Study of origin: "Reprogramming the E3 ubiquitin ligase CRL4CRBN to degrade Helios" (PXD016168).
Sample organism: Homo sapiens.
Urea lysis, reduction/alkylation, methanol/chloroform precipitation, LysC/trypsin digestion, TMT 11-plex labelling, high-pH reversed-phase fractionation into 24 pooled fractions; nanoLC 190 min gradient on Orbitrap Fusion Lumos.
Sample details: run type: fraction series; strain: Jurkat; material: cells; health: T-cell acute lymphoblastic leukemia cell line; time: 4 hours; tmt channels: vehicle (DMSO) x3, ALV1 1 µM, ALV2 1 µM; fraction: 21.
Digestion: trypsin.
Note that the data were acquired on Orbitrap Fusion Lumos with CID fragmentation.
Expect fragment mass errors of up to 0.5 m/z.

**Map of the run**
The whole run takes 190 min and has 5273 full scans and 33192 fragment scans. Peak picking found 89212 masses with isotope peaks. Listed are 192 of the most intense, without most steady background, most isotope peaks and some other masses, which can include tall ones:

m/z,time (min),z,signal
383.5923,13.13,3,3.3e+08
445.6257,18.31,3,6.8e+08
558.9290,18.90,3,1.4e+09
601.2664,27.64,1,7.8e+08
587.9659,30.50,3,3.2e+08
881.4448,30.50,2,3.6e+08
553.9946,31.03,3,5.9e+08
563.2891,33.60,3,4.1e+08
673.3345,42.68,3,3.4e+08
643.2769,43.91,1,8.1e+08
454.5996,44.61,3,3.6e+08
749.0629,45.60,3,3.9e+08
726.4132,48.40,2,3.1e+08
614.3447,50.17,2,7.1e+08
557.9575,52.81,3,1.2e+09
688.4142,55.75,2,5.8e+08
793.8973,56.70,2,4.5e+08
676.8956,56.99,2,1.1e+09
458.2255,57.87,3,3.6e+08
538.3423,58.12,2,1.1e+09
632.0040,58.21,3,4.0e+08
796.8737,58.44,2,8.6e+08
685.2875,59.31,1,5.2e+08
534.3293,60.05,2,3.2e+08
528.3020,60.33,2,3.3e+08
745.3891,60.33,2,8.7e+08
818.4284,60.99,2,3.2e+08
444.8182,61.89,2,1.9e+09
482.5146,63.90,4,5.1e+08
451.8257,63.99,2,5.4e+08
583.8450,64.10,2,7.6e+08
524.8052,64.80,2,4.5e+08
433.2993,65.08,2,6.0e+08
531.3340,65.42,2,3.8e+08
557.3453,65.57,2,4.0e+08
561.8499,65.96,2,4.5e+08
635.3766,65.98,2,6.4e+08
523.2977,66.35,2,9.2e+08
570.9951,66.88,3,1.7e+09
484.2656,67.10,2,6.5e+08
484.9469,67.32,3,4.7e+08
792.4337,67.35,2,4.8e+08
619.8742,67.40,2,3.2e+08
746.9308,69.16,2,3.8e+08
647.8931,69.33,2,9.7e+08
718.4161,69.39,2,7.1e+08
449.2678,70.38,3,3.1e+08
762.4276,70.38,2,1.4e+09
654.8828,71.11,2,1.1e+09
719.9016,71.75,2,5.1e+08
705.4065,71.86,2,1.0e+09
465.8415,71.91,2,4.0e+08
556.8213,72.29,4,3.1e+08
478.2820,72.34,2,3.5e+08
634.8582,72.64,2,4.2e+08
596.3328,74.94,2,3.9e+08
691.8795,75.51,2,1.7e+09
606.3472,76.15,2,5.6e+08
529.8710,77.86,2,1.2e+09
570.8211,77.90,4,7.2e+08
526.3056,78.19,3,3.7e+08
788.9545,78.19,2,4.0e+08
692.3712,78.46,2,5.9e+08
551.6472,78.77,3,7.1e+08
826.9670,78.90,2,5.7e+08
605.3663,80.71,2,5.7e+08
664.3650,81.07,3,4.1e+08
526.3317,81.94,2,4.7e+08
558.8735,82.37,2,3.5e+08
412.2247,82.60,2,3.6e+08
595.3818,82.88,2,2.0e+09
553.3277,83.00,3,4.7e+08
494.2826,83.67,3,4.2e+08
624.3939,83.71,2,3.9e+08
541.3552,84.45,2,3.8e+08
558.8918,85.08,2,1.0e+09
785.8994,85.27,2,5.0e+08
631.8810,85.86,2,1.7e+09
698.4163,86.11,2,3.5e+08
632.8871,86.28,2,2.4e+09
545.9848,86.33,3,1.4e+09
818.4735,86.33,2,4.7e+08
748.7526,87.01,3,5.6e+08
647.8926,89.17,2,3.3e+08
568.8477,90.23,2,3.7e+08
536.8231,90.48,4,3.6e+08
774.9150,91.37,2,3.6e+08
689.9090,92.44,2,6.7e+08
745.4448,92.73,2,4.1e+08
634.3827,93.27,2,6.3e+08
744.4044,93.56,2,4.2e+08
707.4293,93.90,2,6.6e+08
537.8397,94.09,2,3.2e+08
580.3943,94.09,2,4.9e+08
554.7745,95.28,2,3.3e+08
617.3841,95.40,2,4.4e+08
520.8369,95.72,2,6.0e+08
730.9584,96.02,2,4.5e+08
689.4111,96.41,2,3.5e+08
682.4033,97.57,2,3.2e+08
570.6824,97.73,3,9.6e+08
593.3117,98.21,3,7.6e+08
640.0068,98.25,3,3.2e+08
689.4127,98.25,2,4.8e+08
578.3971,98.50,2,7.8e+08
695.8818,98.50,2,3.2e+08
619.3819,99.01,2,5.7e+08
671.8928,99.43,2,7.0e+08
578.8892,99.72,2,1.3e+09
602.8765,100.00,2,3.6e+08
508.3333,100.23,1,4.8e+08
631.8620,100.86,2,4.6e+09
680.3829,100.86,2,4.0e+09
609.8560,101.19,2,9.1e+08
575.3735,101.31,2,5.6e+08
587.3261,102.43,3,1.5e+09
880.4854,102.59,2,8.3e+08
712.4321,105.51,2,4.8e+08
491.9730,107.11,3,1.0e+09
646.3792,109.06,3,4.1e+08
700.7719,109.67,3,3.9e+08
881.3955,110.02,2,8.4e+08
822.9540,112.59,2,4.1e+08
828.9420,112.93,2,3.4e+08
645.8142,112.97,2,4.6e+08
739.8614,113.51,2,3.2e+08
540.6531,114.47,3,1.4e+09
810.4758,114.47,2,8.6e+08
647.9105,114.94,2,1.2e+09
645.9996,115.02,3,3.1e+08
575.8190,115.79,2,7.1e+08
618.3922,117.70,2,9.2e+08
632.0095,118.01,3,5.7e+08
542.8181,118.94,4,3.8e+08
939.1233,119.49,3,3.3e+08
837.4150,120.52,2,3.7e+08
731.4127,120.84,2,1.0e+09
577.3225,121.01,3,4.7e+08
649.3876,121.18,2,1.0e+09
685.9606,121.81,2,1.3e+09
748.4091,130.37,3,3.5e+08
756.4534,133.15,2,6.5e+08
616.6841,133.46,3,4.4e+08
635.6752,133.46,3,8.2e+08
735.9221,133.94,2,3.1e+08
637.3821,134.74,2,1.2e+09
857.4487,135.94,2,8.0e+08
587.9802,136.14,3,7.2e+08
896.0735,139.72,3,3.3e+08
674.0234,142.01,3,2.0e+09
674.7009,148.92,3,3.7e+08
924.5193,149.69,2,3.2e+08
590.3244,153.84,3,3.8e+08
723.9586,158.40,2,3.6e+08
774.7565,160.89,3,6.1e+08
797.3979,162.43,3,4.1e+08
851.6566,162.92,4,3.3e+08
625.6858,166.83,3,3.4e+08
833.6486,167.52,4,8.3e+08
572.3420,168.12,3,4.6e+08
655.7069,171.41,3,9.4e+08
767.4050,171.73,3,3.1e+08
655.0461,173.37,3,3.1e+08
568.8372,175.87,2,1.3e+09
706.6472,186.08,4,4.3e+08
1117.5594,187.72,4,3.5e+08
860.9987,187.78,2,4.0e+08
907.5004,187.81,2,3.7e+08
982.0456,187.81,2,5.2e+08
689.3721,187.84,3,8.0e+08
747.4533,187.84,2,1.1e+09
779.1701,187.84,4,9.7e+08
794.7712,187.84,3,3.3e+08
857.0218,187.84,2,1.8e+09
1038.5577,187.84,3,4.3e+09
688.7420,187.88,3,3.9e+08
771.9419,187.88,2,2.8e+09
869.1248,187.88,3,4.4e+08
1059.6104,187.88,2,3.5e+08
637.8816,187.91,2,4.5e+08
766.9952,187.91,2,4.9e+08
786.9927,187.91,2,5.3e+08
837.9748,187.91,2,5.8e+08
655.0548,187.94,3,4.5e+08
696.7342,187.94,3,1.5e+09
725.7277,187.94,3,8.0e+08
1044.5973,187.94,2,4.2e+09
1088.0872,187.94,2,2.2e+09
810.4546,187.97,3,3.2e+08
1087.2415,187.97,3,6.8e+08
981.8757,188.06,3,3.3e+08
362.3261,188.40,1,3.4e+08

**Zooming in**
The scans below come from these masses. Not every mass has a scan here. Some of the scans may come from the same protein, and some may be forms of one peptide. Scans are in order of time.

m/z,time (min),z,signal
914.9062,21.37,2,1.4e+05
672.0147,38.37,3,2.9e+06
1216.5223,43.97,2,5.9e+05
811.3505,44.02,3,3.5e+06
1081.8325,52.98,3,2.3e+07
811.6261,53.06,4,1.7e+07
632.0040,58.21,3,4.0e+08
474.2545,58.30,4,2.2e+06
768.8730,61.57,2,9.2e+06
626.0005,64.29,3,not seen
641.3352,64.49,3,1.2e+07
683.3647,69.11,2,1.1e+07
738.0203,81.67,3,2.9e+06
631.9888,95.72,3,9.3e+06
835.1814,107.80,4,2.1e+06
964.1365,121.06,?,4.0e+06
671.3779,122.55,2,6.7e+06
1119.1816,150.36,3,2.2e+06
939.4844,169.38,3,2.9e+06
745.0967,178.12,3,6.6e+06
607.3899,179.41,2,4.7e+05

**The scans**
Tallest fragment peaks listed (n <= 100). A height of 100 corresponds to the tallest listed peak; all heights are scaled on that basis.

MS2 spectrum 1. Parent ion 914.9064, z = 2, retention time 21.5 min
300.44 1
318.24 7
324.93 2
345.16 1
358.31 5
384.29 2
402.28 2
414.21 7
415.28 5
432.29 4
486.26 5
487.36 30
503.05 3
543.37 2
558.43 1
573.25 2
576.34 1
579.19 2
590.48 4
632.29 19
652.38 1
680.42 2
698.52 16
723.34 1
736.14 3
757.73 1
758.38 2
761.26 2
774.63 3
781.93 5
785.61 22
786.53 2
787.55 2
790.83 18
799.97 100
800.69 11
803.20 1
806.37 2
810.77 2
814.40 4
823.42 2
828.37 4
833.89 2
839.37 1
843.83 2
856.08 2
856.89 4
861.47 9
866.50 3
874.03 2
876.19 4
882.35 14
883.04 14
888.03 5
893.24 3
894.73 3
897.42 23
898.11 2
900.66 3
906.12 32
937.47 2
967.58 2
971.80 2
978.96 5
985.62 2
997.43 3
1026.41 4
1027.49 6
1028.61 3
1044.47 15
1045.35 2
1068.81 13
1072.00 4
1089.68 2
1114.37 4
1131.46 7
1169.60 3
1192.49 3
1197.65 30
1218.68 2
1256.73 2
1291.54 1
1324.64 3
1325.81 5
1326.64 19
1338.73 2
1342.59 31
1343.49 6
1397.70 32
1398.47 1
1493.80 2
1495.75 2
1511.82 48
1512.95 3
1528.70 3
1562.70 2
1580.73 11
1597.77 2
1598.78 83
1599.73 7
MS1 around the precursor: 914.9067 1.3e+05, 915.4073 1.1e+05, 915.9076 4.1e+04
Sequence: (tmt)-AGEPNSPDAEEANSPD
Estimated confidence: near certain, 99%
Source protein: RNA cytosine C(5)-methyltransferase NSUN2 (NSUN2, Q08J23)
Marked peaks:
m/z 318.24: y3
m/z 358.31: b2
m/z 414.21: y4-H2O
m/z 432.29: y4
m/z 486.26: y5-NH3
m/z 487.36: b3
m/z 632.29: y6
m/z 680.42: b5-H2O
m/z 698.52: b5
m/z 761.26: y7
m/z 785.61: b6
m/z 786.53: b6 M+1
m/z 814.40: y8-H2O
m/z 882.35: b7
m/z 906.12: precursor-H2O²⁺
m/z 997.43: b8
m/z 1026.41: y10-H2O
m/z 1027.49: y10-NH3
m/z 1028.61: y10-NH3 M+1
m/z 1044.47: y10
m/z 1045.35: y10 M+1
m/z 1131.46: y11
m/z 1169.60: a10
m/z 1197.65: b10
m/z 1324.64: y13-H2O
m/z 1326.64: b11
m/z 1342.59: y13
m/z 1343.49: y13 M+1
m/z 1397.70: b12
m/z 1511.82: b13
m/z 1512.95: b13 M+1
m/z 1528.70: y15
m/z 1580.73: b14-H2O
m/z 1598.78: b14
m/z 1599.73: b14 M+1

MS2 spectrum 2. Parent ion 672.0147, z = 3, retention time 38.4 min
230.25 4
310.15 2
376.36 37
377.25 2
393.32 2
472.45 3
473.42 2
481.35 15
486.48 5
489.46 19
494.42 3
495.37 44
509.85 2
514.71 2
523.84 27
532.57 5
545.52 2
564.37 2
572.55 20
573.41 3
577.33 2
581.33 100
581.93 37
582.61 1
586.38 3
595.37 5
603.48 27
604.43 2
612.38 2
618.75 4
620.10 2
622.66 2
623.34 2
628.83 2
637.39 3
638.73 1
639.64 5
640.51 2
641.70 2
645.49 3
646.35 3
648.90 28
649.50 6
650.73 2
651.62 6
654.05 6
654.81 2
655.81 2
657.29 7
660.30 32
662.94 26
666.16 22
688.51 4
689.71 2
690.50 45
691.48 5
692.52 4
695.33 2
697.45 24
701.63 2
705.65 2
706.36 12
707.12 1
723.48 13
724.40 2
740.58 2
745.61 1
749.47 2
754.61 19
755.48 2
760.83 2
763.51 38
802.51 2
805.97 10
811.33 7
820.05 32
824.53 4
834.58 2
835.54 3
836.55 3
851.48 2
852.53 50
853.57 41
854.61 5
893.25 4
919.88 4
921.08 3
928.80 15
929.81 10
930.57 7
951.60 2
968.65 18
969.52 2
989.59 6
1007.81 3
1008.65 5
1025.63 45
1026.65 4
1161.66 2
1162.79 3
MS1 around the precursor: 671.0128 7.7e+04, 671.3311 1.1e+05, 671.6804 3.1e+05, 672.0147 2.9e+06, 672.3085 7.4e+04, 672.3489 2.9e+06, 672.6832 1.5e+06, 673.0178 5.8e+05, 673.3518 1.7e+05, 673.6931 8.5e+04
Sequence: (tmt)-YTTQEHGDYSNIK(tmt)
Estimated confidence: near certain, 99%
Source protein: Spermatogenesis-associated protein 13 (SPATA13, Q96N96)
Marked peaks:
m/z 376.36: y1
m/z 377.25: y1 M+1
m/z 393.32: b1
m/z 472.45: y2-NH3
m/z 489.46: y2
m/z 494.42: b2
m/z 495.37: b6²⁺
m/z 523.84: b7²⁺
m/z 572.55: b8-H2O²⁺
m/z 581.33: b8²⁺
m/z 581.93: y8²⁺
m/z 595.37: b3
m/z 603.48: y3
m/z 604.43: y3 M+1
m/z 646.35: y9²⁺
m/z 662.94: b9²⁺
m/z 666.16: precursor-H2O³⁺
m/z 690.50: y4
m/z 691.48: y4 M+1
m/z 697.45: b10-H2O²⁺
m/z 706.36: b10²⁺ or b4-NH3
m/z 723.48: b4
m/z 724.40: b4 M+1
m/z 754.61: b11-H2O²⁺
m/z 763.51: b11²⁺
m/z 820.05: b12²⁺
m/z 824.53: a5
m/z 852.53: b5
m/z 853.57: y5
m/z 854.61: y5 M+1
m/z 968.65: y6
m/z 969.52: y6 M+1
m/z 989.59: b6
m/z 1025.63: y7
m/z 1026.65: y7 M+1
m/z 1161.66: b8
m/z 1162.79: y8

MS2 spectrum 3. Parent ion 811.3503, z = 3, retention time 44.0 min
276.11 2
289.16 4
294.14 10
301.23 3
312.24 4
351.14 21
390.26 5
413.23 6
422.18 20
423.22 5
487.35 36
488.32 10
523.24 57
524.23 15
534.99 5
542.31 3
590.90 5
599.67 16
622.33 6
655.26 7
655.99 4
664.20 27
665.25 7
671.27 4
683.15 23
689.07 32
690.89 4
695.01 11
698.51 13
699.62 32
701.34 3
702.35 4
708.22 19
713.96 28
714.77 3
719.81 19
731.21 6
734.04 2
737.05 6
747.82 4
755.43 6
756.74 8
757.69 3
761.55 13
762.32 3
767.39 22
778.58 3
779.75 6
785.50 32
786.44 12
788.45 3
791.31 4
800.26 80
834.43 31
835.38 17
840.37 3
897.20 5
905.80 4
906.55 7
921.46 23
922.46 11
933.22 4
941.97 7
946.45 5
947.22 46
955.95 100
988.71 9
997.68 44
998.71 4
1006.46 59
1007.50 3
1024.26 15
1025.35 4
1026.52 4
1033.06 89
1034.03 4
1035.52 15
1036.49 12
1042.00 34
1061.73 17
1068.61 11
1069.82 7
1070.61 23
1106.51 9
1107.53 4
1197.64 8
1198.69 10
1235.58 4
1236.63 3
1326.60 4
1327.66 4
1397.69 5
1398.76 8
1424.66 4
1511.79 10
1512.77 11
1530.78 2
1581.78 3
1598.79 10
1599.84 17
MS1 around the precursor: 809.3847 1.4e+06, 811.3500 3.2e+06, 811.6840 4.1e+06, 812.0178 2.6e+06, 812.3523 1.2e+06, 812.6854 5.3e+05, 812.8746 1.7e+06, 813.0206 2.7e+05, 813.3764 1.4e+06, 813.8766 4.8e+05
Against scan 1, this peptide measures about 603.23 Da heavier. Shared peaks include that scan's b3, b5, b6, b10, b11, b12, b13 and b14. Moved by the same mass: scan 1's y3 to 921.46 (y9 here), y4 to 1035.52 (y10 here), y6 to 1235.58 (y12 here).
Sequence: (tmt)-AGEPNSPDAEEANSPDVTAGC(cam)D
Estimated confidence: near certain, 99%
Source protein: RNA cytosine C(5)-methyltransferase NSUN2 (NSUN2, Q08J23)
Marked peaks:
m/z 276.11: y2-H2O
m/z 294.14: y2
m/z 301.23: b1
m/z 351.14: y3
m/z 422.18: y4
m/z 423.22: y4 M+1
m/z 487.35: b3
m/z 488.32: b3 M+1
m/z 523.24: y5
m/z 524.23: y5 M+1
m/z 622.33: y6
m/z 664.20: b11²⁺
m/z 698.51: b5
m/z 699.62: b12²⁺
m/z 756.74: b13²⁺
m/z 785.50: b6
m/z 786.44: b6 M+1
m/z 800.26: b14²⁺
m/z 834.43: y8
m/z 835.38: y8 M+1
m/z 921.46: y9
m/z 922.46: y9 M+1
m/z 1035.52: y10
m/z 1036.49: y10 M+1
m/z 1068.61: b9
m/z 1106.51: y11
m/z 1107.53: y11 M+1
m/z 1197.64: b10
m/z 1235.58: y12
m/z 1236.63: y12 M+1
m/z 1326.60: b11
m/z 1327.66: b11 M+1
m/z 1397.69: b12
m/z 1511.79: b13
m/z 1512.77: b13 M+1
m/z 1581.78: b14-NH3
m/z 1598.79: b14

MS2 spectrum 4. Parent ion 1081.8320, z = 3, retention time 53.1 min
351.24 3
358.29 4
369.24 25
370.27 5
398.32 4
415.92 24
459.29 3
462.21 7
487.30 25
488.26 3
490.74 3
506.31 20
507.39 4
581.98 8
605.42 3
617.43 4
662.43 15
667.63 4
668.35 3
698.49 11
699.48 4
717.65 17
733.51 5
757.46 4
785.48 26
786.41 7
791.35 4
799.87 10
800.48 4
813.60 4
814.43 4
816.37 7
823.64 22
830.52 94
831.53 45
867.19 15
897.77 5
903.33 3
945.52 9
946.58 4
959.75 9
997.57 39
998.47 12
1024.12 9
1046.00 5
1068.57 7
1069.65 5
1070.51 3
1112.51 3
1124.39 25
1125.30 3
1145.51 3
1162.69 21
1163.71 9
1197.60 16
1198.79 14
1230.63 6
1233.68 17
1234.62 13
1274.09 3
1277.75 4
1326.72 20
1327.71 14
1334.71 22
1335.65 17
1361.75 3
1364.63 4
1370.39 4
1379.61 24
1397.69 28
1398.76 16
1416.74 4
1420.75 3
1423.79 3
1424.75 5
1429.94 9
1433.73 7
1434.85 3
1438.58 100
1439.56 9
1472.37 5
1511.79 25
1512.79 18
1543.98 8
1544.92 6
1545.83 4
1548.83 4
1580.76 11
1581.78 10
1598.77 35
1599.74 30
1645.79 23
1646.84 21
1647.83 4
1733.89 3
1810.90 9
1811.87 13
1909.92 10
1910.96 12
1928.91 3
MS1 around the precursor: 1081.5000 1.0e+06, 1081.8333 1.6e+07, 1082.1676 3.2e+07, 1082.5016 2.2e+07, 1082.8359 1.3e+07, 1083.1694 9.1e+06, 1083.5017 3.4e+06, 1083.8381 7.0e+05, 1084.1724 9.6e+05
Compared with scan 3, the neutral mass is about 811.45 Da heavier. Recurring here: scan 3's b5, b6, b9, b10, b11, b12, b13 and b14. Moved by the same mass: that scan's y3 to 1162.69 (y11 here), y4 to 1233.68 (y12 here), y5 to 1334.71 (y13 here), y6 to 1433.73 (y14 here), y8 to 1645.79 (y16 here).
Sequence: (tmt)-AGEPNSPDAEEANSPDVTAGC(cam)DPAGVHPPR
Estimated confidence: near certain, 99%
Source protein: RNA cytosine C(5)-methyltransferase NSUN2 (NSUN2, Q08J23)
Marked peaks:
m/z 351.24: y3-H2O
m/z 358.29: b2
m/z 369.24: y3
m/z 370.27: y3 M+1
m/z 415.92: y8²⁺
m/z 459.29: a3
m/z 487.30: b3
m/z 488.26: b3 M+1
m/z 506.31: y4
m/z 507.39: y4 M+1
m/z 581.98: y11²⁺
m/z 605.42: y5
m/z 617.43: y12²⁺
m/z 662.43: y6
m/z 698.49: b5
m/z 699.48: b5 M+1
m/z 717.65: y14²⁺
m/z 733.51: y7
m/z 757.46: a6
m/z 785.48: b6
m/z 786.41: b6 M+1
m/z 813.60: y8-NH3
m/z 823.64: y16²⁺
m/z 830.52: y8
m/z 831.53: y8 M+1
m/z 867.19: y17²⁺
m/z 945.52: y9
m/z 959.75: y19²⁺
m/z 997.57: b8
m/z 998.47: b8 M+1
m/z 1024.12: y20²⁺
m/z 1068.57: b9
m/z 1069.65: b9 M+1
m/z 1124.39: y22²⁺
m/z 1145.51: y11-NH3
m/z 1162.69: y11
m/z 1163.71: y11 M+1
m/z 1197.60: b10
m/z 1198.79: b10 M+1
m/z 1233.68: y12
m/z 1234.62: y12 M+1
m/z 1326.72: b11
m/z 1327.71: b11 M+1
m/z 1334.71: y13
m/z 1335.65: y13 M+1
m/z 1379.61: b12-H2O or y27²⁺
m/z 1397.69: b12
m/z 1398.76: b12 M+1
m/z 1416.74: y14-NH3
m/z 1433.73: y14
m/z 1434.85: y14 M+1
m/z 1438.58: b27²⁺
m/z 1472.37: y29²⁺
m/z 1511.79: b13
m/z 1512.79: b13 M+1
m/z 1548.83: y15
m/z 1580.76: b14-H2O
m/z 1598.77: b14
m/z 1599.74: b14 M+1
m/z 1645.79: y16
m/z 1646.84: y16 M+1
m/z 1810.90: b16
m/z 1811.87: b16 M+1
m/z 1909.92: b17
m/z 1910.96: b17 M+1

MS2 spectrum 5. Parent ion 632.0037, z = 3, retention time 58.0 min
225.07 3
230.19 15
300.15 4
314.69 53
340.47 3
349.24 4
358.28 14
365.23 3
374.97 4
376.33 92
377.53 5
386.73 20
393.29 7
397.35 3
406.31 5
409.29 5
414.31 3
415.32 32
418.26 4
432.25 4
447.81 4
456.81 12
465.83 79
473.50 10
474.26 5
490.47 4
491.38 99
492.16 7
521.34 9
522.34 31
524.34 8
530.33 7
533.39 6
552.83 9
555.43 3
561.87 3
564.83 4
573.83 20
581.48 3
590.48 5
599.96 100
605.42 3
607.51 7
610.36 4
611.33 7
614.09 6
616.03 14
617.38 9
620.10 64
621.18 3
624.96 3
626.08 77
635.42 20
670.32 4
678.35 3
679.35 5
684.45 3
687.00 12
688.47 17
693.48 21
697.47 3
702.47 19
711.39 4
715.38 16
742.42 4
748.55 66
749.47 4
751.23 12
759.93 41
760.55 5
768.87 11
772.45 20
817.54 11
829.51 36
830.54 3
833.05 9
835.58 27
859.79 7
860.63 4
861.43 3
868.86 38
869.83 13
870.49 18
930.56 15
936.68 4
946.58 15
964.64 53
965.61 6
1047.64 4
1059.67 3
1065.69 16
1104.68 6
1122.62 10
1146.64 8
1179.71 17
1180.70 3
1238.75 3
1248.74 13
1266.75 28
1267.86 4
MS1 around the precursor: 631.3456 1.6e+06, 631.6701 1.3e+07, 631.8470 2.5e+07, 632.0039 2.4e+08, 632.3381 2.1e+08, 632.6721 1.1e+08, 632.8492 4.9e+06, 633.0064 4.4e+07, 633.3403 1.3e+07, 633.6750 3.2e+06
Sequence: (tmt)-YELISETGGSHDK(tmt)
Estimated confidence: near certain, 99%
Source protein: Interleukin enhancer-binding factor 3 (ILF3, Q12906) (or a close relative)
Marked peaks:
m/z 314.69: y3²⁺
m/z 358.28: y4²⁺ or y1-H2O
m/z 365.23: a1
m/z 376.33: y1
m/z 377.53: y1 M+1
m/z 386.73: y5²⁺
m/z 393.29: b1
m/z 415.32: y6²⁺
m/z 456.81: y7-H2O²⁺
m/z 465.83: y7²⁺
m/z 491.38: y2
m/z 521.34: y8-H2O²⁺
m/z 522.34: b2
m/z 524.34: b7-H2O²⁺
m/z 530.33: y8²⁺
m/z 533.39: b7²⁺
m/z 552.83: b8-H2O²⁺
m/z 561.87: b8²⁺
m/z 573.83: y9²⁺
m/z 590.48: b9²⁺
m/z 607.51: a3
m/z 617.38: b3-H2O
m/z 626.08: precursor-H2O³⁺
m/z 635.42: b3
m/z 687.00: y11²⁺
m/z 693.48: b11-H2O²⁺
m/z 697.47: y4-H2O
m/z 702.47: b11²⁺
m/z 715.38: y4
m/z 748.55: b4
m/z 749.47: b4 M+1
m/z 751.23: b12-H2O²⁺ or y12²⁺
m/z 759.93: b12²⁺
m/z 772.45: y5
m/z 817.54: b5-H2O
m/z 829.51: y6
m/z 830.54: y6 M+1
m/z 835.58: b5
m/z 930.56: y7
m/z 946.58: b6-H2O
m/z 964.64: b6
m/z 965.61: b6 M+1
m/z 1047.64: b7-H2O
m/z 1059.67: y8
m/z 1065.69: b7
m/z 1104.68: b8-H2O
m/z 1122.62: b8
m/z 1146.64: y9
m/z 1179.71: b9
m/z 1180.70: b9 M+1
m/z 1248.74: b10-H2O
m/z 1266.75: b10
m/z 1267.86: b10 M+1

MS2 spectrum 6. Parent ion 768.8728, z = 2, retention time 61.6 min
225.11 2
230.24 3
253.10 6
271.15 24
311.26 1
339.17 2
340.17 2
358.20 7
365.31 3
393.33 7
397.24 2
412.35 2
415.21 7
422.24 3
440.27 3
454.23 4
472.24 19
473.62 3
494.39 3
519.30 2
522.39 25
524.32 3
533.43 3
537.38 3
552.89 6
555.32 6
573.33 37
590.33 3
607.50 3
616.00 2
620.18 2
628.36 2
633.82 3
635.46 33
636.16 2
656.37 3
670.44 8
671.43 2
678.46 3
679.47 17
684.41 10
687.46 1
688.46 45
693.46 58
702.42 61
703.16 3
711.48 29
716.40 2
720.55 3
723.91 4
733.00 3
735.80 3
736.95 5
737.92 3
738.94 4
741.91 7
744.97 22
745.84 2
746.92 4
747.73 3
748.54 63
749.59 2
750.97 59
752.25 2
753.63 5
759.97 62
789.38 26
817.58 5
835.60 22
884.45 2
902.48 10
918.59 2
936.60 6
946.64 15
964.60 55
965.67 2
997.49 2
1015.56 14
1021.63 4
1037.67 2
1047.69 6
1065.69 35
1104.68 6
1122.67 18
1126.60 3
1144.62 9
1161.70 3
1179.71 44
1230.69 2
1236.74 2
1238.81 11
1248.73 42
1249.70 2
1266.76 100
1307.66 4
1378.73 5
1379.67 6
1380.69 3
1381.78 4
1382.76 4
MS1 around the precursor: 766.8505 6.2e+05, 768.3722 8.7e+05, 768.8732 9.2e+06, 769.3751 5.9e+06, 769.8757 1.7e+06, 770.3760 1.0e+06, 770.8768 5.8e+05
Relative to scan 5, this peptide measures about 357.26 Da lighter. Recurring here: that scan's b3, b4, b5, b6, b7, b8, b9 and b10. Moved by the same mass: scan 5's y4 to 358.20 (y3 here), y5 to 415.21 (y4 here), y6 to 472.24 (y5 here), y7 to 573.33 (y6 here), y8 to 702.42 (y7 here).
Sequence: (tmt)-YELISETGGSHD
Estimated confidence: near certain, 99%
Source protein: Interleukin enhancer-binding factor 3 (ILF3, Q12906) (or a close relative)
Marked peaks:
m/z 253.10: y2-H2O
m/z 271.15: y2
m/z 340.17: y3-H2O
m/z 358.20: y3
m/z 365.31: a1
m/z 393.33: b1
m/z 415.21: y4
m/z 454.23: y5-H2O
m/z 472.24: y5
m/z 494.39: a2
m/z 522.39: b2
m/z 555.32: y6-H2O
m/z 573.33: y6
m/z 607.50: a3
m/z 635.46: b3
m/z 684.41: y7-H2O
m/z 702.42: y7
m/z 720.55: a4
m/z 748.54: b4
m/z 749.59: b4 M+1
m/z 759.97: precursor-H2O²⁺
m/z 789.38: y8
m/z 817.58: b5-H2O
m/z 835.60: b5
m/z 884.45: y9-H2O
m/z 902.48: y9
m/z 936.60: a6
m/z 946.64: b6-H2O
m/z 964.60: b6
m/z 965.67: b6 M+1
m/z 997.49: y10-H2O
m/z 1015.56: y10
m/z 1037.67: a7
m/z 1047.69: b7-H2O
m/z 1065.69: b7
m/z 1104.68: b8-H2O
m/z 1122.67: b8
m/z 1126.60: y11-H2O
m/z 1144.62: y11
m/z 1161.70: b9-H2O
m/z 1179.71: b9
m/z 1238.81: a10
m/z 1248.73: b10-H2O
m/z 1266.76: b10

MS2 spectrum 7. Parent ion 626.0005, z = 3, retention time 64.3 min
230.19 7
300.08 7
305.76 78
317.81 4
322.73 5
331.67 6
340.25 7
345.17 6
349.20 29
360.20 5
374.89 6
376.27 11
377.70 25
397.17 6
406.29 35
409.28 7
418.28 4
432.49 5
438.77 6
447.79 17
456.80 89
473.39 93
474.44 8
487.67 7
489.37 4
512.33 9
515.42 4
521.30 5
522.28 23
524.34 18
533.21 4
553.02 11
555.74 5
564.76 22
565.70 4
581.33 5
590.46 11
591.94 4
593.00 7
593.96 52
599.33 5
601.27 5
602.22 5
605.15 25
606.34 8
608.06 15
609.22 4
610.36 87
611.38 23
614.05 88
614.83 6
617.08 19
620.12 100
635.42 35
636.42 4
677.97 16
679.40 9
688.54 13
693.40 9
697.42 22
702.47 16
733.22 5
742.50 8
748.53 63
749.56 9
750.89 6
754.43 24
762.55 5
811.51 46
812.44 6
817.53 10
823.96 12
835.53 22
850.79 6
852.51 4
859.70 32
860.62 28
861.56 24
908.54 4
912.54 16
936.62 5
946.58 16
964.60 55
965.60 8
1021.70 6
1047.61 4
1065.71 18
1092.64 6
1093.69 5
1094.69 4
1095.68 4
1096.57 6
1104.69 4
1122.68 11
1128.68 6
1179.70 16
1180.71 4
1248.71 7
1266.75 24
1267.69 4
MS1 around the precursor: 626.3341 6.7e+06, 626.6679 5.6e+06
Relative to scan 5, the neutral mass is about 18.01 Da lighter. Shared peaks include that scan's b6, b7, b8, b9, b9²⁺, b10, b11²⁺ and y1. Moved by the same mass, divided by the ion's charge: scan 5's b12²⁺ to 750.89, y2 to 473.39, y3²⁺ to 305.76, y4 to 697.42, y5 to 754.43.
Sequence: (tmt)-YELISETGGSHD(-h2o)K(tmt)
Estimated confidence: very likely, 90%
Source protein: Interleukin enhancer-binding factor 3 (ILF3, Q12906) (or a close relative)
Marked peaks:
m/z 305.76: y3²⁺
m/z 349.20: y4²⁺
m/z 376.27: y1
m/z 406.29: y6²⁺
m/z 447.79: y7-H2O²⁺
m/z 456.80: y7²⁺
m/z 473.39: y2
m/z 474.44: y2 M+1
m/z 512.33: y8-H2O²⁺
m/z 521.30: y8²⁺
m/z 522.28: b2
m/z 524.34: b7-H2O²⁺
m/z 553.02: b8-H2O²⁺
m/z 564.76: y9²⁺
m/z 590.46: b9²⁺
m/z 610.36: y3
m/z 611.38: y3 M+1
m/z 620.12: precursor-H2O³⁺
m/z 635.42: b3
m/z 636.42: b3 M+1
m/z 677.97: y11²⁺
m/z 679.40: y4-H2O
m/z 693.40: b11-H2O²⁺
m/z 697.42: y4
m/z 702.47: b11²⁺
m/z 742.50: y12²⁺
m/z 748.53: b4
m/z 749.56: b4 M+1
m/z 750.89: b12²⁺
m/z 754.43: y5
m/z 811.51: y6
m/z 812.44: y6 M+1
m/z 817.53: b5-H2O
m/z 835.53: b5
m/z 912.54: y7
m/z 946.58: b6-H2O
m/z 964.60: b6
m/z 965.60: b6 M+1
m/z 1047.61: b7-H2O
m/z 1065.71: b7
m/z 1122.68: b8
m/z 1128.68: y9
m/z 1179.70: b9
m/z 1180.71: b9 M+1
m/z 1248.71: b10-H2O
m/z 1266.75: b10
m/z 1267.69: b10 M+1

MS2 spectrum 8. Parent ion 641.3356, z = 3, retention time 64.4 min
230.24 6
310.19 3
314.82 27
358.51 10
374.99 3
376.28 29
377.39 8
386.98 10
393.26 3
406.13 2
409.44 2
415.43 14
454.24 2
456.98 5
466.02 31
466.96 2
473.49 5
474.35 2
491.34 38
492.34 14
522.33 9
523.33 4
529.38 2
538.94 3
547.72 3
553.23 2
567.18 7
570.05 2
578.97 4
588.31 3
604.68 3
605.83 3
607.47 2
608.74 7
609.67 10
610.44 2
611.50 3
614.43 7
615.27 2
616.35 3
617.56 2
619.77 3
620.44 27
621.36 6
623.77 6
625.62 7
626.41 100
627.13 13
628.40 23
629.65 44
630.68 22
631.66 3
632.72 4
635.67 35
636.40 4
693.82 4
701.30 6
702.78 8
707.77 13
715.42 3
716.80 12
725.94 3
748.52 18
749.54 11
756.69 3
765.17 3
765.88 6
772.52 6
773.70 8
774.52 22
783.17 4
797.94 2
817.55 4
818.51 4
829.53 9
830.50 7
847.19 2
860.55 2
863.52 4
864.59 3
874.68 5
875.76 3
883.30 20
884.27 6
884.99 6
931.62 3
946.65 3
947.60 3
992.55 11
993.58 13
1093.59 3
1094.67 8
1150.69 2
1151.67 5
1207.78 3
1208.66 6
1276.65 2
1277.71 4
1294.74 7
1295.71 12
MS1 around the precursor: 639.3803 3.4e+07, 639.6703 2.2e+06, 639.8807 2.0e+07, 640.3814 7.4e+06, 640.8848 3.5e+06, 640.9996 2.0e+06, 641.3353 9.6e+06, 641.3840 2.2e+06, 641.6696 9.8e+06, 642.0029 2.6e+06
Relative to scan 5, the neutral mass is about 28.00 Da heavier. The peaks in common include that scan's y2, y3²⁺, y4, y5, y5²⁺, y6, y6²⁺ and y7²⁺. Moved by the same mass: scan 5's b5 to 863.52, b6 to 992.55, b7 to 1093.59, b8 to 1150.69, b9 to 1207.78.
Sequence: (tmt)-YELIS(fo)ETGGSHDK(tmt)
Estimated confidence: likely, 75%
Not ruled out: (tmt)-YELISET(fo)GGSHDK(tmt) - long shot, 10%
Too few site-determining ions to place the modification firmly.
Source protein: Interleukin enhancer-binding factor 3 (ILF3, Q12906) (or a close relative)
Marked peaks (best match):
m/z 314.82: y3²⁺
m/z 358.51: y4²⁺
m/z 376.28: y1
m/z 377.39: y1 M+1
m/z 386.98: y5²⁺
m/z 393.26: b1
m/z 415.43: y6²⁺
m/z 466.02: y7²⁺
m/z 491.34: y2
m/z 492.34: y2 M+1
m/z 522.33: b2
m/z 523.33: b2 M+1
m/z 607.47: a3
m/z 628.40: y3
m/z 635.67: precursor-H2O³⁺
m/z 715.42: y4
m/z 716.80: b11²⁺
m/z 748.52: b4
m/z 749.54: b4 M+1
m/z 772.52: y5
m/z 829.53: y6
m/z 863.52: b5
m/z 992.55: b6
m/z 1093.59: b7
m/z 1150.69: b8
m/z 1207.78: b9
m/z 1276.65: b10-H2O
m/z 1294.74: b10

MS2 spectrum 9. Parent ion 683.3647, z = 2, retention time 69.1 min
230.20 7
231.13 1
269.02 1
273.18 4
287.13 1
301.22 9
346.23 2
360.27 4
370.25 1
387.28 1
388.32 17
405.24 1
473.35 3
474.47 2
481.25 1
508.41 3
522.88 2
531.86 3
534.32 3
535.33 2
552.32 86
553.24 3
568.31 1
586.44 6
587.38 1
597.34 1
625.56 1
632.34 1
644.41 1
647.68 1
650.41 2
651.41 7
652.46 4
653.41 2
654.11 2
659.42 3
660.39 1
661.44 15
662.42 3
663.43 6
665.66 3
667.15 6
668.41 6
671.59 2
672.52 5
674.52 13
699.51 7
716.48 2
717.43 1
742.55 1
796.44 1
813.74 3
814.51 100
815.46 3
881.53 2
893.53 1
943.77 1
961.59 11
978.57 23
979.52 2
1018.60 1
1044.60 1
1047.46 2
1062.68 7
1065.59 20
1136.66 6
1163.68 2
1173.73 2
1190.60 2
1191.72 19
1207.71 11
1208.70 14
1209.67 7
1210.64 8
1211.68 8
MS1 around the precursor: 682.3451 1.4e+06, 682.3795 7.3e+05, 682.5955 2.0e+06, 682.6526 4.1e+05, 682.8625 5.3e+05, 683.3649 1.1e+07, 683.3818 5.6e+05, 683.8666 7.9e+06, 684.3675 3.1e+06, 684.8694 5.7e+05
Sequence: (tmt)-ASPTLDFTER
Estimated confidence: near certain, 99%
Source protein: Synaptojanin-1 (SYNJ1, O43426)
Marked peaks:
m/z 273.18: a1
m/z 301.22: b1
m/z 360.27: a2
m/z 388.32: b2
m/z 534.32: y4-H2O
m/z 552.32: y4
m/z 553.24: y4 M+1
m/z 586.44: b4
m/z 587.38: b4 M+1
m/z 671.59: a5
m/z 674.52: precursor-H2O²⁺
m/z 699.51: b5
m/z 814.51: b6
m/z 815.46: b6 M+1
m/z 961.59: b7
m/z 978.57: y8
m/z 979.52: y8 M+1
m/z 1062.68: b8
m/z 1065.59: y9
m/z 1163.68: a9
m/z 1173.73: b9-H2O
m/z 1191.72: b9

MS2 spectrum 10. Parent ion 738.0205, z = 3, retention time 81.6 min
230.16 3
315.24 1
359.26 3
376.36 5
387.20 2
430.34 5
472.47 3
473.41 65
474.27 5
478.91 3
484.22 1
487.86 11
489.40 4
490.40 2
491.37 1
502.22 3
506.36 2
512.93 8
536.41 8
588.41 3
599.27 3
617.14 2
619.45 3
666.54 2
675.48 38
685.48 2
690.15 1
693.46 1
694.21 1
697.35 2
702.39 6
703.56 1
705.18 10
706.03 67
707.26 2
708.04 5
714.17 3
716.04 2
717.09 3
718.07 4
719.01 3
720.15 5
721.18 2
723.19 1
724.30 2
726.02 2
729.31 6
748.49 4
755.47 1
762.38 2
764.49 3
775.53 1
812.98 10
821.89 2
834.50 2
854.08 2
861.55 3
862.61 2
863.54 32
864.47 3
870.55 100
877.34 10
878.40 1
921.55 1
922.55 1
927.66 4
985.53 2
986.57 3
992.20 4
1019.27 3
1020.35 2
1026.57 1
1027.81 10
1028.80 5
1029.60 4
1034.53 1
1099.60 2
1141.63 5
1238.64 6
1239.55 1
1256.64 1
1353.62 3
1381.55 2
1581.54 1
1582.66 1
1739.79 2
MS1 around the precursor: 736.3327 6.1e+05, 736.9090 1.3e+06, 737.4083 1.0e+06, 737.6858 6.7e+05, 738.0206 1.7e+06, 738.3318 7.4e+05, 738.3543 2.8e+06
Sequence: (tmt)-EFLEDYDDD(-h2o)RDDPK(tmt)
Estimated confidence: toss-up, 50%
Not ruled out: (tmt)-EFLEDYDD(-h2o)DRDDPK(tmt) - long shot, 35%
Too few site-determining ions to place the modification firmly.
Source protein: RNA-binding protein 25 (RBM25, P49756)
Marked peaks (best match):
m/z 359.26: b1
m/z 376.36: y1
m/z 430.34: y5²⁺
m/z 473.41: y2
m/z 474.27: y2 M+1
m/z 478.91: y6²⁺
m/z 506.36: b2
m/z 536.41: y7²⁺
m/z 588.41: y3
m/z 619.45: b3
m/z 666.54: y9-H2O²⁺
m/z 675.48: y9²⁺
m/z 685.48: y4-H2O
m/z 748.49: b4
m/z 812.98: b11²⁺
m/z 861.55: b12-H2O²⁺
m/z 863.54: b5
m/z 864.47: b5 M+1
m/z 870.55: b12²⁺
m/z 927.66: y13²⁺
m/z 1141.63: b7
m/z 1238.64: b8-H2O
m/z 1239.55: b8-H2O M+1
m/z 1256.64: b8
m/z 1353.62: b9
m/z 1739.79: b12

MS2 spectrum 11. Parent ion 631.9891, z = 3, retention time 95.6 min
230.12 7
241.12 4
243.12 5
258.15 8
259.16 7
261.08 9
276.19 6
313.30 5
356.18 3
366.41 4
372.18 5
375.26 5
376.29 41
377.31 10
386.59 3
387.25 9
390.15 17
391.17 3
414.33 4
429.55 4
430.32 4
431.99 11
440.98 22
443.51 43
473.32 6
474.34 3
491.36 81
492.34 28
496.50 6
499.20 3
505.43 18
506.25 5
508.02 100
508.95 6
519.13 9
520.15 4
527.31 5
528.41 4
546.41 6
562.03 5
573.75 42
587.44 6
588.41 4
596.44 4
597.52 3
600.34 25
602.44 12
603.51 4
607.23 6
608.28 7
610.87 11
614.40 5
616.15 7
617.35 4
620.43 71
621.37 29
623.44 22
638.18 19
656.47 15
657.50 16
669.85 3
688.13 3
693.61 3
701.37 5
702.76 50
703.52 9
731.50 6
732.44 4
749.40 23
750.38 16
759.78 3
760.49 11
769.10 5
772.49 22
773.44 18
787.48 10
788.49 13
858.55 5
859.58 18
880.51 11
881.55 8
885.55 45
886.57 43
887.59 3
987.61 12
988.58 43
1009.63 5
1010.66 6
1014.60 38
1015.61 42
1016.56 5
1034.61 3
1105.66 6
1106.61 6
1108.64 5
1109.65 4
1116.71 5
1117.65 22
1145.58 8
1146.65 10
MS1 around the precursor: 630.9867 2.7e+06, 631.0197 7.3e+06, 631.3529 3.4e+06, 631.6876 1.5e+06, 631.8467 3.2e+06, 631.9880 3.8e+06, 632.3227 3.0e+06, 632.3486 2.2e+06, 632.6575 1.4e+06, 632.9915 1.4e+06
Sequence: (tmt)-EDINAIEMEEDK(tmt)
Estimated confidence: near certain, 99%
Source protein: RNA-binding protein 25 (RBM25, P49756)
Marked peaks:
m/z 376.29: y1
m/z 377.31: y1 M+1
m/z 440.98: y5²⁺
m/z 443.51: b6²⁺
m/z 473.32: y2-H2O
m/z 491.36: y2
m/z 492.34: y2 M+1
m/z 505.43: y6²⁺
m/z 508.02: b7²⁺
m/z 562.03: y7²⁺
m/z 573.75: b8²⁺
m/z 587.44: b3
m/z 602.44: y3-H2O
m/z 603.51: y3-H2O M+1
m/z 620.43: y3
m/z 621.37: y3 M+1
m/z 638.18: b9²⁺
m/z 701.37: b4
m/z 702.76: b10²⁺
m/z 749.40: y4
m/z 772.49: b5
m/z 880.51: y5
m/z 885.55: b6
m/z 1009.63: y6
m/z 1014.60: b7
m/z 1145.58: b8

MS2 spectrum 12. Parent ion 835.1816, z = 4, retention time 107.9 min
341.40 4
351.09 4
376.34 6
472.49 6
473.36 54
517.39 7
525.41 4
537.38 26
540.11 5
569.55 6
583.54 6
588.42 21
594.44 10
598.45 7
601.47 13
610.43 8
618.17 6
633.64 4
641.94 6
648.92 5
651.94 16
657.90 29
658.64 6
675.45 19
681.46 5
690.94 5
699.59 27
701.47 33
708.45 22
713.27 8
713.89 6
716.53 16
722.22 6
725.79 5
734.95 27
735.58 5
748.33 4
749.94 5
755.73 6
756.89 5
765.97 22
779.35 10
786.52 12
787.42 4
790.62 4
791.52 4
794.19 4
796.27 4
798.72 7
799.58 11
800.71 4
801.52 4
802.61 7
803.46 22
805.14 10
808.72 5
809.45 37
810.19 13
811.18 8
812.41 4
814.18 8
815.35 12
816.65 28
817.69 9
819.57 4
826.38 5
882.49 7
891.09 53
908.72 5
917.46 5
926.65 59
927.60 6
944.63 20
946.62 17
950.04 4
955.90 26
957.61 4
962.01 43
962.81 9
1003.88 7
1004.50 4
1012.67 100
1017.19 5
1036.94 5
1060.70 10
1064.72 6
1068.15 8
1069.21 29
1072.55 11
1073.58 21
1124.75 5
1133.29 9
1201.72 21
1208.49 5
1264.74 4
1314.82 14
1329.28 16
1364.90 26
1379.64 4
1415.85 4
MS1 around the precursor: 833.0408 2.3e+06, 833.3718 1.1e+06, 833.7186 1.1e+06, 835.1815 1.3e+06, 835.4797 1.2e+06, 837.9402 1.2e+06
Sequence: (tmt)-SEAALDQEQITAAYSVEHNQLEAHPK(tmt)
Estimated confidence: near certain, 99%
Source protein: Protein PRRC2C (PRRC2C, Q9Y520)
Marked peaks:
m/z 376.34: y1
m/z 473.36: y2
m/z 517.39: b3
m/z 537.38: b8²⁺
m/z 588.42: b4
m/z 594.44: y13³⁺
m/z 601.47: b9²⁺
m/z 610.43: y3
m/z 651.94: y9²⁺
m/z 657.90: b10²⁺
m/z 675.45: y16³⁺
m/z 681.46: y4
m/z 701.47: b5
m/z 713.27: y17³⁺
m/z 716.53: y10²⁺
m/z 765.97: y11²⁺
m/z 779.35: b13²⁺
m/z 809.45: y12²⁺
m/z 816.65: b6
m/z 817.69: b6 M+1
m/z 891.09: y13²⁺
m/z 926.65: y14²⁺
m/z 944.63: b7
m/z 955.90: b24³⁺
m/z 962.01: y15²⁺
m/z 1012.67: y16²⁺
m/z 1069.21: y17²⁺
m/z 1073.58: b8
m/z 1133.29: y18²⁺
m/z 1201.72: b9
m/z 1264.74: b21²⁺
m/z 1314.82: b10
m/z 1329.28: b22²⁺
m/z 1364.90: b23²⁺
m/z 1415.85: b11

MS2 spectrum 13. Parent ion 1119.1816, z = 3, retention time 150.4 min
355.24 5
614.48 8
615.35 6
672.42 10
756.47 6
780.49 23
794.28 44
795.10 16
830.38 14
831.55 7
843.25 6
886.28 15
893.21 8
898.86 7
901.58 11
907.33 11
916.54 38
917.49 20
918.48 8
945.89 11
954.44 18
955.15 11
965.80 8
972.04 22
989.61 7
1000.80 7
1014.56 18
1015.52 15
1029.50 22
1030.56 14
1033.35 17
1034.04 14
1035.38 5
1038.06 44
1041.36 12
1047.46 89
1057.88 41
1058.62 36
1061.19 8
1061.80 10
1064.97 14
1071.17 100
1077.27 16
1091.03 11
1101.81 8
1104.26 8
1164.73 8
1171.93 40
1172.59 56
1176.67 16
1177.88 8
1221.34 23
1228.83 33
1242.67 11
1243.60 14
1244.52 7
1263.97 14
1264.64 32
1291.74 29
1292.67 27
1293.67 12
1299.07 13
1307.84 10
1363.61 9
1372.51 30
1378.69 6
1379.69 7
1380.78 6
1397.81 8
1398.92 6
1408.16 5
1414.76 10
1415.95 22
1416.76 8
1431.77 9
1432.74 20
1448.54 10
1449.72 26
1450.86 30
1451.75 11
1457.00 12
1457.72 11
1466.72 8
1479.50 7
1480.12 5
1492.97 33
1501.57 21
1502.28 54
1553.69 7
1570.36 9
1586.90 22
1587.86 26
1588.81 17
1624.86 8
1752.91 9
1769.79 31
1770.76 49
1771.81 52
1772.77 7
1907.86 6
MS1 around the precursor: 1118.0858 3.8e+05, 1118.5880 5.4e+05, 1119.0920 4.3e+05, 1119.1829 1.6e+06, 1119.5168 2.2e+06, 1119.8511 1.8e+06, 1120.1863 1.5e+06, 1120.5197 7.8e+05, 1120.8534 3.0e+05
Sequence: unassigned

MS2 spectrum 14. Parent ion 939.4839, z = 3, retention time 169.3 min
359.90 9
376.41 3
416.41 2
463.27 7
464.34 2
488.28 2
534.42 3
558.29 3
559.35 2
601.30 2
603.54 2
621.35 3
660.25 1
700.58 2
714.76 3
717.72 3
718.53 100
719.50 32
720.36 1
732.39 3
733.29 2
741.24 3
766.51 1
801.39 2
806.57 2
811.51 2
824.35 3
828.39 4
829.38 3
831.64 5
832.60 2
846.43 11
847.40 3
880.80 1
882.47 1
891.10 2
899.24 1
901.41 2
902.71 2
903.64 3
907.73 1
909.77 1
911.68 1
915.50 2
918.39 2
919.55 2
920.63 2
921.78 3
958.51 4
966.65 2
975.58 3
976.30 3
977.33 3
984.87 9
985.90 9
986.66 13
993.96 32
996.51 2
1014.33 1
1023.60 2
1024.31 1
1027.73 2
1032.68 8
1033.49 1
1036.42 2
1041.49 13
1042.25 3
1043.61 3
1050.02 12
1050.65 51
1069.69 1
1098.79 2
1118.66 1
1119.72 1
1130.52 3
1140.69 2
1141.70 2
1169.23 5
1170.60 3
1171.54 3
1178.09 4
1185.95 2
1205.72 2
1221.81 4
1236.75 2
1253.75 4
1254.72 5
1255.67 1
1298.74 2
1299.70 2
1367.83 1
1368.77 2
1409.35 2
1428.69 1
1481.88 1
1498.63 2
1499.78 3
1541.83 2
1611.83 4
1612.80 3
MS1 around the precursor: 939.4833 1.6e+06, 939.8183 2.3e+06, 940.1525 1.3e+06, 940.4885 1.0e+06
Sequence: LEDAESSNPNLQSLLSTDALPSASK(tmt)
Estimated confidence: near certain, 99%
Source protein: Histone chaperone ASF1A (ASF1A, Q9Y294)
Marked peaks:
m/z 359.90: y5²⁺
m/z 376.41: y1
m/z 534.42: y3
m/z 558.29: b5
m/z 700.58: y5-H2O
m/z 718.53: y5
m/z 719.50: y5 M+1
m/z 732.39: b7
m/z 733.29: b7 M+1
m/z 806.57: b15²⁺
m/z 828.39: b8-H2O
m/z 831.64: y6
m/z 832.60: y6 M+1
m/z 846.43: b8
m/z 847.40: b8 M+1
m/z 902.71: y7
m/z 984.87: b19-H2O²⁺
m/z 985.90: y17²⁺
m/z 993.96: b19²⁺
m/z 1041.49: b20-H2O²⁺ or b20-NH3²⁺
m/z 1050.02: b20²⁺
m/z 1170.60: b11
m/z 1298.74: b12
m/z 1299.70: b12 M+1
m/z 1611.83: b15
m/z 1612.80: b15 M+1

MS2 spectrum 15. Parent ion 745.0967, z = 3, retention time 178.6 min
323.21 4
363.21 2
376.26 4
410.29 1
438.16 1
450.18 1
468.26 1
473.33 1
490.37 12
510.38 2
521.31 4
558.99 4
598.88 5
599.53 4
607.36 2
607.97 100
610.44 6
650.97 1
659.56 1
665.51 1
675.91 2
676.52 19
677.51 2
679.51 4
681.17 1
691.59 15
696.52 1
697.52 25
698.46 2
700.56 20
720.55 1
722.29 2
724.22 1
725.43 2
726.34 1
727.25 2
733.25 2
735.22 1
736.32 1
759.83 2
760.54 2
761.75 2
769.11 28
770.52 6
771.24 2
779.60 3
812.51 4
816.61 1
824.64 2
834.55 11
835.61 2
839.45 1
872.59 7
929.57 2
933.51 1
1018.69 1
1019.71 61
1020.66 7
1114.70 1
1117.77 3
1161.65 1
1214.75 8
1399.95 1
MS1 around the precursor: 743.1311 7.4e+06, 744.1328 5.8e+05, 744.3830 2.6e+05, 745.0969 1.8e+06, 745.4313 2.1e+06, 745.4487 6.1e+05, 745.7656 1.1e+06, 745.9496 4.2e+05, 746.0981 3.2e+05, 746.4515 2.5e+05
Sequence: (tmt)-LGPISPPQPPSVSAWNK(tmt)
Estimated confidence: near certain, 99%
Source protein: Protein PRRC2C (PRRC2C, Q9Y520)
Marked peaks:
m/z 376.26: y1
m/z 490.37: y2
m/z 558.99: b9²⁺
m/z 610.44: b4
m/z 676.52: y3
m/z 677.51: y3 M+1
m/z 679.51: b5-H2O
m/z 691.59: b12-H2O²⁺
m/z 697.52: b5
m/z 698.46: b5 M+1
m/z 700.56: b12²⁺
m/z 769.11: y12²⁺
m/z 770.52: b14-H2O²⁺
m/z 779.60: b14²⁺
m/z 812.51: y13²⁺
m/z 834.55: y5
m/z 835.61: y5 M+1
m/z 872.59: b15²⁺
m/z 929.57: b16²⁺
m/z 1019.71: b8
m/z 1117.77: y8
m/z 1214.75: y9

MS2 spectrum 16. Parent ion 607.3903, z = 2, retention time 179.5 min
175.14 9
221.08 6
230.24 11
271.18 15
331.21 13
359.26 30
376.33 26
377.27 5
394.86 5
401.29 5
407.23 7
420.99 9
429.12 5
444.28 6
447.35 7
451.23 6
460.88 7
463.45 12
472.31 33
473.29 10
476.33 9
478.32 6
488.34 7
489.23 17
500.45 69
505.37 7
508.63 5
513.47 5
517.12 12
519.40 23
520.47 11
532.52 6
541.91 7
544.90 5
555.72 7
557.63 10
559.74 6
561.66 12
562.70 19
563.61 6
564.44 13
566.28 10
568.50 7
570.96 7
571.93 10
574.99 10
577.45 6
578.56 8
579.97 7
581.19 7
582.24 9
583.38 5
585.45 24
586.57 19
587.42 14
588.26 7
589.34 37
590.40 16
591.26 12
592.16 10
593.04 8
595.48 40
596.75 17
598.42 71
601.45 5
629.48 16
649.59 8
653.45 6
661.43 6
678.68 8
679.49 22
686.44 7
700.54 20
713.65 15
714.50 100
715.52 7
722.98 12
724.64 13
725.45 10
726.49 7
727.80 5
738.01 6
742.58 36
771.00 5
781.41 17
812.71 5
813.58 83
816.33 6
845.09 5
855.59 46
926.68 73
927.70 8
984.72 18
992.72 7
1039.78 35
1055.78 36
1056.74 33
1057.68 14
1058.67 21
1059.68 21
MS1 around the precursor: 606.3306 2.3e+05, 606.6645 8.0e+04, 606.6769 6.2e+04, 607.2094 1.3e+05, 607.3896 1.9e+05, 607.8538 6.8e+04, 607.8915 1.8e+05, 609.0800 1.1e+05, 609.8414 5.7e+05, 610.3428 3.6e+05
Sequence: (tmt)-EIIEVILR
Estimated confidence: near certain, 99%
Source protein: Ral GTPase-activating protein subunit alpha-2 (RALGAPA2, Q2PPJ7)
Marked peaks:
m/z 175.14: y1
m/z 331.21: a1
m/z 359.26: b1
m/z 401.29: y3
m/z 472.31: b2
m/z 473.29: b2 M+1
m/z 500.45: y4
m/z 585.45: b3
m/z 598.42: precursor-H2O²⁺
m/z 629.48: y5
m/z 714.50: b4
m/z 715.52: b4 M+1
m/z 742.58: y6
m/z 813.58: b5
m/z 855.59: y7
m/z 926.68: b6
m/z 927.70: b6 M+1
m/z 1039.78: b7

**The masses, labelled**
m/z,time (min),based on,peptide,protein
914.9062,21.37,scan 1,(tmt)-AGEPNSPDAEEANSPD,NSUN2
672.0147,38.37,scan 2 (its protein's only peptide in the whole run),(tmt)-YTTQEHGDYSNIK(tmt),SPATA13 (rests on one peptide)
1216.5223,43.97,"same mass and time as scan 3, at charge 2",(tmt)-AGEPNSPDAEEANSPDVTAGC(cam)D,NSUN2
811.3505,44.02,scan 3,(tmt)-AGEPNSPDAEEANSPDVTAGC(cam)D,NSUN2
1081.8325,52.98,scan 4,(tmt)-AGEPNSPDAEEANSPDVTAGC(cam)DPAGVHPPR,NSUN2
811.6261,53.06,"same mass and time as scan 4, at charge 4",(tmt)-AGEPNSPDAEEANSPDVTAGC(cam)DPAGVHPPR,NSUN2
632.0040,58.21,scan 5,(tmt)-YELISETGGSHDK(tmt),ILF3 (or a close relative)
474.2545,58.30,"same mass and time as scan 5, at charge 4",(tmt)-YELISETGGSHDK(tmt),ILF3 (or a close relative)
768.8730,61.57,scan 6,(tmt)-YELISETGGSHD,ILF3 (or a close relative)
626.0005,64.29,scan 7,(tmt)-YELISETGGSHD(-h2o)K(tmt),ILF3 (or a close relative)
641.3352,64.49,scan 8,(tmt)-YELIS(fo)ETGGSHDK(tmt) (site uncertain),ILF3 (or a close relative)
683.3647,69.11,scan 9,(tmt)-ASPTLDFTER,SYNJ1
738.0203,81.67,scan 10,(tmt)-EFLEDYDDD(-h2o)RDDPK(tmt) (site uncertain),RBM25
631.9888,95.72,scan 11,(tmt)-EDINAIEMEEDK(tmt),RBM25
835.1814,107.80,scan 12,(tmt)-SEAALDQEQITAAYSVEHNQLEAHPK(tmt),PRRC2C
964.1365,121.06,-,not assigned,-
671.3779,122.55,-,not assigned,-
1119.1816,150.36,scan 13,not assigned,-
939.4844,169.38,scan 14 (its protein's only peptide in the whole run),LEDAESSNPNLQSLLSTDALPSASK(tmt),ASF1A (rests on one peptide)
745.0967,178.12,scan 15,(tmt)-LGPISPPQPPSVSAWNK(tmt),PRRC2C
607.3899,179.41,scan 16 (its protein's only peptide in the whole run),(tmt)-EIIEVILR,RALGAPA2 (rests on one peptide)

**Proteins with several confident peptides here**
- Scans 1, 3 and 4: 3 peptides of RNA cytosine C(5)-methyltransferase NSUN2 (NSUN2, Q08J23). These scans cover residues 738-767 of its 767 residues.
- Scans 5, 6, 7 and 8: 2 peptides of Interleukin enhancer-binding factor 3 (ILF3, Q12906). These scans cover residues 541-553 of its 894 residues. Each could also come from a close relative.
- Scans 10 and 11: 2 peptides of RNA-binding protein 25 (RBM25, P49756). These scans cover residues 262-273 and 498-511 of its 843 residues.
- Scans 12 and 15: 2 peptides of Protein PRRC2C (PRRC2C, Q9Y520). These scans cover residues 834-859 and 2009-2025 of its 2896 residues.